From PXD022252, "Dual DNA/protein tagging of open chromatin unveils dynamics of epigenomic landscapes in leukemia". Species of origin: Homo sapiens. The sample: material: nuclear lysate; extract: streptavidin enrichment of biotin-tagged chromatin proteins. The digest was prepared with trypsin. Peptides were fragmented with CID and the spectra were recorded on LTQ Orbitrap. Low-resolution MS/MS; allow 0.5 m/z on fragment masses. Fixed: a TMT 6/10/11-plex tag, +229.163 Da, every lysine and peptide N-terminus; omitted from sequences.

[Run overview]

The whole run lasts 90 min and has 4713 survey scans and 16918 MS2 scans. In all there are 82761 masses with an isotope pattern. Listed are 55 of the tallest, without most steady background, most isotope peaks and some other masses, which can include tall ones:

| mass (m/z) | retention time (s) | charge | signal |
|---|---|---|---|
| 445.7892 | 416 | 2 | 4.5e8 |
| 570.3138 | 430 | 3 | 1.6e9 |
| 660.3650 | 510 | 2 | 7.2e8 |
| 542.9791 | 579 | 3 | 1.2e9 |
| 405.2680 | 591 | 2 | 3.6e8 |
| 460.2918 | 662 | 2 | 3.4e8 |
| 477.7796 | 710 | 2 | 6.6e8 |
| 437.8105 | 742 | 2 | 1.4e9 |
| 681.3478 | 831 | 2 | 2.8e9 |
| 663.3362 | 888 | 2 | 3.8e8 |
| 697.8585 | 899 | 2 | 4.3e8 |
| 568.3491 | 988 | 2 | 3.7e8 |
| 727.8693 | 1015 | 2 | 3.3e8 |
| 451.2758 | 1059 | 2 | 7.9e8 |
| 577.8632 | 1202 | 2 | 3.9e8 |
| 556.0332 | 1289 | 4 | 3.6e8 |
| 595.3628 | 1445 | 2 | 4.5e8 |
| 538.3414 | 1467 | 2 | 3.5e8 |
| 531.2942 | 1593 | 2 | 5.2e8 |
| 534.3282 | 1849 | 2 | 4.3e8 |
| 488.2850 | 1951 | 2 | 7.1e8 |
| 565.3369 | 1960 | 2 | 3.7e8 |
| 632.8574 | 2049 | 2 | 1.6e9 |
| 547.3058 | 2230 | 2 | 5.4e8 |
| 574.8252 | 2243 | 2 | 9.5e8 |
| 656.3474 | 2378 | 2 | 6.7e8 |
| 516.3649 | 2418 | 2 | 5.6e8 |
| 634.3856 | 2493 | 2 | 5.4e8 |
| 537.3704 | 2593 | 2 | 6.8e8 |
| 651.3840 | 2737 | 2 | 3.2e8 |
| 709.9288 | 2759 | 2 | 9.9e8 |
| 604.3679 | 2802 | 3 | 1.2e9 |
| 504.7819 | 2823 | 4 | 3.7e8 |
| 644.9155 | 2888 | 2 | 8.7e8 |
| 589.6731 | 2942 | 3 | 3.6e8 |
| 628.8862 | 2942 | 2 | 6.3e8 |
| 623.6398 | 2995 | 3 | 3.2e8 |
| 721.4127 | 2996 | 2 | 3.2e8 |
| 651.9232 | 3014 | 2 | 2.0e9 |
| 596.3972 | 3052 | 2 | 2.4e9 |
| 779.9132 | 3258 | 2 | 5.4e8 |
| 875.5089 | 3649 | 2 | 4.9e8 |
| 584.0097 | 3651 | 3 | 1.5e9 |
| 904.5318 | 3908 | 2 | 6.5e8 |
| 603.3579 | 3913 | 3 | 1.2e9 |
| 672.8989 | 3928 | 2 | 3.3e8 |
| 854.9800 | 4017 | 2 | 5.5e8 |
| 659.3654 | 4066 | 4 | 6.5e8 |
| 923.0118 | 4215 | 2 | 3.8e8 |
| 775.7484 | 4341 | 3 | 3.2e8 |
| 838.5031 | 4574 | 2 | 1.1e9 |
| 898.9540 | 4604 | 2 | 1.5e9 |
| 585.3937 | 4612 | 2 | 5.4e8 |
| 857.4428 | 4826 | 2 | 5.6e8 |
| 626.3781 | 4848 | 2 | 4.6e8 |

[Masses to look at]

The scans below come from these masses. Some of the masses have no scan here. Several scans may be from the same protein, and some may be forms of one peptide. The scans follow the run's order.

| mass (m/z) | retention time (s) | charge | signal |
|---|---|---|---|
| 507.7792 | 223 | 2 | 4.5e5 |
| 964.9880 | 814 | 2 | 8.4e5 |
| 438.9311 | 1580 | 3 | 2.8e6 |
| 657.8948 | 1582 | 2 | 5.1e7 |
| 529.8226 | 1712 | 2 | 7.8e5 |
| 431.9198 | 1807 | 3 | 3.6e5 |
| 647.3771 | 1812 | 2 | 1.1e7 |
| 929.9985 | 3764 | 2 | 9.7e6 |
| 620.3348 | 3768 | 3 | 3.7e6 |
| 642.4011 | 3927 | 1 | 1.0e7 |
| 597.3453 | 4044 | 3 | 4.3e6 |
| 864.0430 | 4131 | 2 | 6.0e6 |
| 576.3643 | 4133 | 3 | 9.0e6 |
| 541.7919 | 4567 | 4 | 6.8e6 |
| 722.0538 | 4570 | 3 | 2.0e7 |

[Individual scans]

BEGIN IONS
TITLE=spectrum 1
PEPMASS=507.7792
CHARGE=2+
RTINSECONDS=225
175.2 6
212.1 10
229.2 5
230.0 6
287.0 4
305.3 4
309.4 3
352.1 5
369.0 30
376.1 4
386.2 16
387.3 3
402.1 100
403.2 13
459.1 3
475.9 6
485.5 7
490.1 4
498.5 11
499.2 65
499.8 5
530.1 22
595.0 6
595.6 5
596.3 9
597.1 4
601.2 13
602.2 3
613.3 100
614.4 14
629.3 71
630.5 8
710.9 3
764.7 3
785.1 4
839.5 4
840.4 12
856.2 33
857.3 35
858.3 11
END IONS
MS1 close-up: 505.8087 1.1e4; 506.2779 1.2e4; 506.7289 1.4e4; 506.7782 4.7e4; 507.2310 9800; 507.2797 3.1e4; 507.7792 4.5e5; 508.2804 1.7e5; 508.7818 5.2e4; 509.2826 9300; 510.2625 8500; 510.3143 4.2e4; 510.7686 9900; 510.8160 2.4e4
Marked peaks:
| m/z | ion |
|---|---|
| 175.2 | y_1 +R |
| 386.2 | y_3 +PN |
| 613.3 | y_5 +QV |
| 287.0 | b_1 +G |
| 402.1 | b_2 +D |
| 530.1 | b_3 +Q |
| 629.3 | b_4 +V |
| 840.4 | b_6 +PN |
| 369.0 | y_3-17 |
| 596.3 | y_5-17 |
| 499.2 | precursor-18(2+) |
| 387.3 | y_3 13C |
| 403.2 | b_2 13C |
| 597.1 | y_5-17 13C |
| 614.4 | y_5 13C |
Best candidate: GDQVPNR
How sure: highly likely
Source protein: Cell division cycle and apoptosis regulator protein 1 (CCAR1, Q8IX12)

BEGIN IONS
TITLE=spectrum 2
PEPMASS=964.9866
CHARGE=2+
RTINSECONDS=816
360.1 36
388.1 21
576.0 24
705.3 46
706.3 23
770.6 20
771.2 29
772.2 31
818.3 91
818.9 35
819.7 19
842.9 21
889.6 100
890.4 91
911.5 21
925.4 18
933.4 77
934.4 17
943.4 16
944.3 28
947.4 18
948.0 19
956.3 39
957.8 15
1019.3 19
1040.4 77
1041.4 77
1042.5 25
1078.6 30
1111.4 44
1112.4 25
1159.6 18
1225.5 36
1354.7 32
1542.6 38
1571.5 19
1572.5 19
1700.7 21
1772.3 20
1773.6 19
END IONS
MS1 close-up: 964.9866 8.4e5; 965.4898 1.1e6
Marked peaks:
| m/z | ion |
|---|---|
| 771.2 | y_7 |
| 943.4 | y_9 +AT |
| 1040.4 | y_10 +P |
| 1111.4 | y_11 +A |
| 388.1 | b_2 +GT |
| 576.0 | b_4 +ST |
| 705.3 | b_5 +E |
| 818.3 | b_6 +L |
| 889.6 | b_7 +A |
| 925.4 | y_9-18 |
| 360.1 | a_2 |
| 956.3 | precursor-18(2+) |
| 706.3 | b_5 13C |
| 1112.4 | y_11 13C |
Best candidate: GTSTELAPATGPEEPSR
How sure: highly likely
Source protein: Prickle planar cell polarity protein 3 (PRICKLE3, O43900)

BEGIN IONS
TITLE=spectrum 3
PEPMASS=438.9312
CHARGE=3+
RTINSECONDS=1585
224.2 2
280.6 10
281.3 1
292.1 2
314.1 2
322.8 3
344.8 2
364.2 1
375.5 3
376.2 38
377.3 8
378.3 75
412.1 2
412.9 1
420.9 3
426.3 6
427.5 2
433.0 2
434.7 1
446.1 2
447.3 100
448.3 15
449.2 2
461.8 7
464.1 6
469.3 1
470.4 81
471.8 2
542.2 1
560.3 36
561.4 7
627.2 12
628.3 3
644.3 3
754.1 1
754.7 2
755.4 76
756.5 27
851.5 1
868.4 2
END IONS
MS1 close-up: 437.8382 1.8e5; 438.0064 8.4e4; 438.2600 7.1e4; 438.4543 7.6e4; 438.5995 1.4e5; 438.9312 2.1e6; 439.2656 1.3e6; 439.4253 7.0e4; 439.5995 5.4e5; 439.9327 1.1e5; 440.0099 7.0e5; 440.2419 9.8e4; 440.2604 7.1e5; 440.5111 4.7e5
Marked peaks:
| m/z | ion |
|---|---|
| 376.2 | y_1 +K |
| 447.3 | y_2 +A |
| 560.3 | y_3 +L |
| 280.6 | y_3(2+) |
| 851.5 | y_5 +YQ |
| 464.1 | b_2 +AY |
| 627.2 | b_3 +Y |
| 755.4 | b_4 +Q |
| 378.3 | b_4(2+) |
| 868.4 | b_5 +L |
| 470.4 | b_6(2+) +A |
| 446.1 | b_2-18 |
| 433.0 | precursor-18(3+) |
| 377.3 | y_1 13C |
| 448.3 | y_2 13C |
| 561.4 | y_3 13C |
| 628.3 | b_3 13C |
| 756.5 | b_4 13C |
Best candidate: AYYQLAK
How sure: almost certain
Source protein: DnaJ homolog subfamily A member 3, mitochondrial (DNAJA3, Q96EY1)

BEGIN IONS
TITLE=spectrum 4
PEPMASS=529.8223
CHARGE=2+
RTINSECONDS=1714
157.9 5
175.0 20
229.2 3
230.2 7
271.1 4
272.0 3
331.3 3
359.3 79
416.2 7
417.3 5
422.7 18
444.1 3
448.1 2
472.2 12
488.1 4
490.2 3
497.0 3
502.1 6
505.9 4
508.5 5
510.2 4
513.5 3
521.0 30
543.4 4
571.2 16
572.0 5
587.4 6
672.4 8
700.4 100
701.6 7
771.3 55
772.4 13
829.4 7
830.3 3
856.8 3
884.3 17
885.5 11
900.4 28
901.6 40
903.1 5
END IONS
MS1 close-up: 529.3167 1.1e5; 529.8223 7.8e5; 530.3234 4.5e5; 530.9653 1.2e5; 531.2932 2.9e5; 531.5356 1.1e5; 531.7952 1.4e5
Marked peaks:
| m/z | ion |
|---|---|
| 175.0 | y_1 +R |
| 488.1 | y_4 +EAL |
| 587.4 | y_5 +V |
| 700.4 | y_6 +L |
| 472.2 | b_2 +EL |
| 571.2 | b_3 +V |
| 771.3 | b_5 +EA |
| 884.3 | b_6 +L |
| 271.1 | y_2-17 |
| 331.3 | a_1 |
| 444.1 | a_2 |
| 543.4 | a_3 |
| 672.4 | a_4 |
| 359.3 | y_3 or b_1 |
| 521.0 | precursor-18(2+) |
| 572.0 | b_3 13C |
| 701.6 | y_6 13C |
| 772.4 | b_5 13C |
| 885.5 | b_6 13C |
Best candidate: ELVEALR
How sure: almost certain
Source protein: Nuclear factor NF-kappa-B p105 subunit (NFKB1, P19838) (or a close relative)

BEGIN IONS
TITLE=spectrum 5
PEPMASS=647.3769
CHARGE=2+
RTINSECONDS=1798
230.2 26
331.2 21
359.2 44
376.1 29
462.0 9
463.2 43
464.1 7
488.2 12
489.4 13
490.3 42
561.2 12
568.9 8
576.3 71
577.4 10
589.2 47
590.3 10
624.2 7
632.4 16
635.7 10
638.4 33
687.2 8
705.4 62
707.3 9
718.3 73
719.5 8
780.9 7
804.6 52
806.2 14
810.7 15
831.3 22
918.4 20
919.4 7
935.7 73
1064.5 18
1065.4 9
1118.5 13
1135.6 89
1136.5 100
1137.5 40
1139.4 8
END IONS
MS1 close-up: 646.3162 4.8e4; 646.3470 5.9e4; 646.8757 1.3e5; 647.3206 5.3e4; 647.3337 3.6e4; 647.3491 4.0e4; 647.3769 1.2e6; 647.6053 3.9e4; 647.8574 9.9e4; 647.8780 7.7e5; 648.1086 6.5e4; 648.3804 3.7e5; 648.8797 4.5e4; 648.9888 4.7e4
Marked peaks:
| m/z | ion |
|---|---|
| 376.1 | y_1 +K |
| 463.2 | y_2 +S |
| 576.3 | y_3 +L |
| 705.4 | y_4 +E |
| 804.6 | y_5 +V |
| 935.7 | y_6 +M |
| 359.2 | b_1 +E |
| 490.3 | b_2 +M |
| 589.2 | b_3 +V |
| 718.3 | b_4 +E |
| 831.3 | b_5 +L |
| 918.4 | b_6 +S |
| 331.2 | a_1 |
| 462.0 | a_2 |
| 561.2 | a_3 |
| 638.4 | precursor-18(2+) |
| 464.1 | y_2 13C |
| 577.4 | y_3 13C |
| 590.3 | b_3 13C |
| 719.5 | b_4 13C |
| 919.4 | b_6 13C |
Best candidate: EMVELSK
How sure: almost certain
Source protein: Vacuolar protein-sorting-associated protein 36 (VPS36, Q86VN1)

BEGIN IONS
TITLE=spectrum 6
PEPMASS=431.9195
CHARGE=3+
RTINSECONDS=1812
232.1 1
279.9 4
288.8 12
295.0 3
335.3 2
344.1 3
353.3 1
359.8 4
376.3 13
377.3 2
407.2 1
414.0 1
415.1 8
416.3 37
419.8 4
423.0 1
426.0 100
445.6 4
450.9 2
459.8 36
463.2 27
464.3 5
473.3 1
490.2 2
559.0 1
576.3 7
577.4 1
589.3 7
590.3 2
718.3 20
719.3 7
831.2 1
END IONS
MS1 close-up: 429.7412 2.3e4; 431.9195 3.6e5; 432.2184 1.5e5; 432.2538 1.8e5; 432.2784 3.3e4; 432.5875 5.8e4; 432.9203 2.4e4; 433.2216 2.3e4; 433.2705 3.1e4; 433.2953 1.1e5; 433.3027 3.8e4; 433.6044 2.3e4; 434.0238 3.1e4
Same neutral mass as scan 5, in a different charge state and at about the same time. Recurring here: that scan's b_2, b_3, b_4, y_1, y_2 and y_3.
Marked peaks:
| m/z | ion |
|---|---|
| 376.3 | y_1 +K |
| 463.2 | y_2 +S |
| 576.3 | y_3 +L |
| 288.8 | y_3(2+) |
| 490.2 | b_2 +EM |
| 589.3 | b_3 +V |
| 718.3 | b_4 +E |
| 359.8 | b_4(2+) |
| 416.3 | b_5(2+) +L |
| 459.8 | b_6(2+) +S |
| 344.1 | y_4-18(2+) |
| 426.0 | precursor-18(3+) |
| 377.3 | y_1 13C |
| 464.3 | y_2 13C |
| 577.4 | y_3 13C |
| 590.3 | b_3 13C |
| 719.3 | b_4 13C |
Best candidate: EMVELSK
How sure: almost certain
Source protein: Vacuolar protein-sorting-associated protein 36 (VPS36, Q86VN1)

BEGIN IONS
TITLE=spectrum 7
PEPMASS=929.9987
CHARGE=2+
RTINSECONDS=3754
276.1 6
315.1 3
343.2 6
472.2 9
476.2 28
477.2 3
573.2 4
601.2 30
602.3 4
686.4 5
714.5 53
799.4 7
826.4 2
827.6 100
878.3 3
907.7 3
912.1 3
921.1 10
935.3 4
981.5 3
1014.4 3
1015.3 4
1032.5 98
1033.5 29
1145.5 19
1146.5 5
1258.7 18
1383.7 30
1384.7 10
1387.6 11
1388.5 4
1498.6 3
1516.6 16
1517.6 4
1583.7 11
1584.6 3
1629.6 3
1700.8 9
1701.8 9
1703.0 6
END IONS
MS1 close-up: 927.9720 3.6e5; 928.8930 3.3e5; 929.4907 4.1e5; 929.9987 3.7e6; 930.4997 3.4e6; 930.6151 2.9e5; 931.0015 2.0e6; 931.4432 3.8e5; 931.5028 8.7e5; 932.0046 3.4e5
Marked peaks:
| m/z | ion |
|---|---|
| 276.1 | y_2 +TR |
| 476.2 | y_4 +AE |
| 878.3 | y_8 |
| 935.3 | y_9 +G |
| 1032.5 | y_10 +P |
| 1145.5 | y_11 +L |
| 1258.7 | y_12 +L |
| 1387.6 | y_13 +E |
| 1516.6 | y_14 +E |
| 343.2 | b_1 +I |
| 472.2 | b_2 +E |
| 601.2 | b_3 +E |
| 714.5 | b_4 +L |
| 827.6 | b_5 +L |
| 981.5 | b_7 +PG |
| 1383.7 | b_11 |
| 1583.7 | b_13 +AE |
| 1014.4 | y_10-18 |
| 1015.3 | y_10-17 |
| 1498.6 | y_14-18 |
| 315.1 | a_1 |
| 686.4 | a_4 |
| 799.4 | a_5 |
| 921.1 | precursor-18(2+) |
| 477.2 | y_4 13C |
| 602.3 | b_3 13C |
| 1033.5 | y_10 13C |
| 1146.5 | y_11 13C |
| 1384.7 | b_11 13C |
| 1388.5 | y_13 13C |
| 1517.6 | y_14 13C |
| 1584.6 | b_13 13C |
Best candidate: IEELLPGSSIDAETR
How sure: almost certain
Source protein: Serpin B9 (SERPINB9, P50453)

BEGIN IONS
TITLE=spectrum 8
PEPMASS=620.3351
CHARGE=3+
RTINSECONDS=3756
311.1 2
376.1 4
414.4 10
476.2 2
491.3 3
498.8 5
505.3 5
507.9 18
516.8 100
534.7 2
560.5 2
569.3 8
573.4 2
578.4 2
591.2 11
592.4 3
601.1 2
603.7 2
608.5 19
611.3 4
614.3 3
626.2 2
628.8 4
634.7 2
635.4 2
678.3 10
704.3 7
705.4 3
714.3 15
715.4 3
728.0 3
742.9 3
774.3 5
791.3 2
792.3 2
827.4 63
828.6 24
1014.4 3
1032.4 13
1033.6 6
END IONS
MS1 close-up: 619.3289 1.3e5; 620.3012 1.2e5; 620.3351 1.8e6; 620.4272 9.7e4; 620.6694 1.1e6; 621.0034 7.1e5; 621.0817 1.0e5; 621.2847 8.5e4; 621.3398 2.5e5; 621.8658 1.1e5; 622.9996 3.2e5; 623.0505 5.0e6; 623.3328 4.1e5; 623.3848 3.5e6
Same neutral mass as scan 7, at another charge and at about the same time. Shared peaks include that scan's b_4, b_5, y_4 and y_10.
Marked peaks:
| m/z | ion |
|---|---|
| 476.2 | y_4 |
| 591.2 | y_5 +D |
| 704.3 | y_6 +I |
| 791.3 | y_7 +S |
| 1032.4 | y_10 +PGS |
| 516.8 | y_10(2+) |
| 714.3 | b_4 |
| 827.4 | b_5 +L |
| 414.4 | b_5(2+) |
| 491.3 | b_7(2+) +PG |
| 534.7 | b_8(2+) +S |
| 578.4 | b_9(2+) +S |
| 634.7 | b_10(2+) +I |
| 728.0 | b_12(2+) +DA |
| 792.3 | b_13(2+) +E |
| 774.3 | y_7-17 |
| 1014.4 | y_10-18 |
| 507.9 | y_10-18(2+) |
| 569.3 | b_9-18(2+) |
| 592.4 | y_5 13C |
| 705.4 | y_6 13C |
| 715.4 | b_4 13C |
| 828.6 | b_5 13C |
| 1033.6 | y_10 13C |
Best candidate: IEELLPGSSIDAETR
How sure: almost certain
Source protein: Serpin B9 (SERPINB9, P50453)

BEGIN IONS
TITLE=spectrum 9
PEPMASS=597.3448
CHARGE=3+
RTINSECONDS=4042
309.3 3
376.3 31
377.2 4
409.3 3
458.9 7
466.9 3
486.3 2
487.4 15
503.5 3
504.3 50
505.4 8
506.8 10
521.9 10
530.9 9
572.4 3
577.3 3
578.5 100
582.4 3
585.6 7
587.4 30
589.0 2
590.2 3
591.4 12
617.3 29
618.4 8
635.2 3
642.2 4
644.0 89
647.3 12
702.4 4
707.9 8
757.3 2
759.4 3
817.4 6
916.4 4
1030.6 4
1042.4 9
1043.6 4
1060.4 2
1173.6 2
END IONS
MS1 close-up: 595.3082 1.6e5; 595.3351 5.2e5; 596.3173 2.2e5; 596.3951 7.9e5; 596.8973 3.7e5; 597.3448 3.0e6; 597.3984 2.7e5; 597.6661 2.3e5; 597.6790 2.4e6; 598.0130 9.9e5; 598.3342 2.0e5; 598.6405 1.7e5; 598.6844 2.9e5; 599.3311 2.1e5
Marked peaks:
| m/z | ion |
|---|---|
| 376.3 | y_1 +K |
| 504.3 | y_2 +Q |
| 617.3 | y_3 +L |
| 309.3 | y_3(2+) |
| 702.4 | b_5 |
| 916.4 | b_7 +DV |
| 458.9 | b_7(2+) |
| 1060.4 | b_9 +GS |
| 530.9 | b_9(2+) |
| 1173.6 | b_10 +L |
| 587.4 | b_10(2+) |
| 644.0 | b_11(2+) +L |
| 707.9 | b_12(2+) +Q |
| 486.3 | y_2-18 |
| 521.9 | b_9-18(2+) |
| 578.5 | b_10-18(2+) |
| 487.4 | b_8(2+) or y_7(2+) |
| 591.4 | precursor-18(3+) |
| 377.2 | y_1 13C |
| 505.4 | y_2 13C |
| 618.4 | y_3 13C |
Best candidate: NGAMVDVGSLLQK
How sure: almost certain
Source protein: Cell division cycle and apoptosis regulator protein 1 (CCAR1, Q8IX12)

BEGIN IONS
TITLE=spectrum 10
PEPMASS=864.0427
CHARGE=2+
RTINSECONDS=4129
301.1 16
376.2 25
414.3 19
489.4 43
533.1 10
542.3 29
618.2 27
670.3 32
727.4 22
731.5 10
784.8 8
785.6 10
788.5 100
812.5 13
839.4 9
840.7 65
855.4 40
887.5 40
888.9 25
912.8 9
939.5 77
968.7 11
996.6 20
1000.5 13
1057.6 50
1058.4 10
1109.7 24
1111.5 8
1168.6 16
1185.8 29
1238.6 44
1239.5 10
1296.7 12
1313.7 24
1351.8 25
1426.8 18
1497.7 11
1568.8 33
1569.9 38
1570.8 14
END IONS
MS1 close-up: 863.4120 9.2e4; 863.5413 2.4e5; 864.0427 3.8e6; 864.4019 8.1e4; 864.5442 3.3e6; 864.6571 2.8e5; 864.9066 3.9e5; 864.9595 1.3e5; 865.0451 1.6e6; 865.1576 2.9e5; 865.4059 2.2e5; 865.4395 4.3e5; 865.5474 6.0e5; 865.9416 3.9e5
Marked peaks:
| m/z | ion |
|---|---|
| 376.2 | y_1 +K |
| 489.4 | y_2 +L |
| 618.2 | y_3 +E |
| 731.5 | y_4 +L |
| 788.5 | y_5 +G |
| 887.5 | y_6 +V |
| 1000.5 | y_7 +L |
| 1057.6 | y_8 +G |
| 1185.8 | y_9 +Q |
| 1313.7 | y_10 +Q |
| 1426.8 | y_11 +L |
| 301.1 | b_1 +A |
| 414.3 | b_2 +L |
| 542.3 | b_3 +Q |
| 670.3 | b_4 +Q |
| 727.4 | b_5 +G |
| 939.5 | b_7 +LV |
| 996.6 | b_8 +G |
| 1109.7 | b_9 +L |
| 1238.6 | b_10 +E |
| 1351.8 | b_11 +L |
| 1168.6 | y_9-17 |
| 1296.7 | y_10-17 |
| 812.5 | a_6 |
| 855.4 | precursor-18(2+) |
| 1058.4 | y_8 13C |
| 1239.5 | b_10 13C |
Best candidate: ALQQGLVGLELK
How sure: almost certain
Source protein: Epiplakin (EPPK1, P58107)

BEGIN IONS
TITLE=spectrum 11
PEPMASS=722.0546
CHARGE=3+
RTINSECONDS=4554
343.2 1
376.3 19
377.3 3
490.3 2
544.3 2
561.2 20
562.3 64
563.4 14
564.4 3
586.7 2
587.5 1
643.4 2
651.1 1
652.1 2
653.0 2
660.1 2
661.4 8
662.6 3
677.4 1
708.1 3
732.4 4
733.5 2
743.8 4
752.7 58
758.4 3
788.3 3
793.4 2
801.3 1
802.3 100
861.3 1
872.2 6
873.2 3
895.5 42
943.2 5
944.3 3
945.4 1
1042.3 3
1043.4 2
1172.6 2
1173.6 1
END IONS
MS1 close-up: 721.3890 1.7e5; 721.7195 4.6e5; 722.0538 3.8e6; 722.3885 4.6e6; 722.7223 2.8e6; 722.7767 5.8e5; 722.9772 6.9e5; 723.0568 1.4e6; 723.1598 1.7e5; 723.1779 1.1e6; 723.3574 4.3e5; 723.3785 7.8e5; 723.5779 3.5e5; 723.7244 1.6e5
Marked peaks:
| m/z | ion |
|---|---|
| 376.3 | y_1 +K |
| 562.3 | y_2 +W |
| 661.4 | y_3 +V |
| 732.4 | y_4 +A |
| 343.2 | b_1 +I |
| 490.3 | b_2 +F |
| 561.2 | b_3 +A |
| 1172.6 | b_9 |
| 752.7 | b_12(2+) +MEA |
| 802.3 | y_12(2+) or b_13(2+) |
| 377.3 | y_1 13C |
| 563.4 | y_2 13C |
| 662.6 | y_3 13C |
| 733.5 | y_4 13C |
| 1173.6 | b_9 13C |
Best candidate: IFAPPNTSDMEAVWK
How sure: almost certain
Source protein: Vesicle-associated membrane protein-associated protein A (VAPA, Q9P0L0)

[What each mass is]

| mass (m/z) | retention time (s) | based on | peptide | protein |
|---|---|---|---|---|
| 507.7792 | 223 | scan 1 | GDQVPNR | CCAR1 |
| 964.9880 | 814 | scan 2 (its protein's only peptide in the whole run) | GTSTELAPATGPEEPSR | PRICKLE3 (rests on one peptide) |
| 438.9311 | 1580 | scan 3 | AYYQLAK | DNAJA3 |
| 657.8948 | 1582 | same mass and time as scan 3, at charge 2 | AYYQLAK | DNAJA3 |
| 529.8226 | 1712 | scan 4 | ELVEALR | NFKB1 (or a close relative) |
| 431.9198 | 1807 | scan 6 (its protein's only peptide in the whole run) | EMVELSK | VPS36 (rests on one peptide) |
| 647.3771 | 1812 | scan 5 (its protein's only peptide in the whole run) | EMVELSK | VPS36 (rests on one peptide) |
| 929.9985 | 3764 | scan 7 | IEELLPGSSIDAETR | SERPINB9 |
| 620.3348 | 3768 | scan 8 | IEELLPGSSIDAETR | SERPINB9 |
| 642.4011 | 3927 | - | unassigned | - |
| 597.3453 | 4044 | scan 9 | NGAMVDVGSLLQK | CCAR1 |
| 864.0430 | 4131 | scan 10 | ALQQGLVGLELK | EPPK1 |
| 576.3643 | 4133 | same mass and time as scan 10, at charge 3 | ALQQGLVGLELK | EPPK1 |
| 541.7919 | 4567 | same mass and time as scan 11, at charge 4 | IFAPPNTSDMEAVWK | VAPA |
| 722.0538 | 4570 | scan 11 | IFAPPNTSDMEAVWK | VAPA |

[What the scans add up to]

- Scans 1 and 9: 2 peptides of Cell division cycle and apoptosis regulator protein 1 (CCAR1, Q8IX12). These scans cover residues 308-314 and 1028-1040 of its 1150 residues.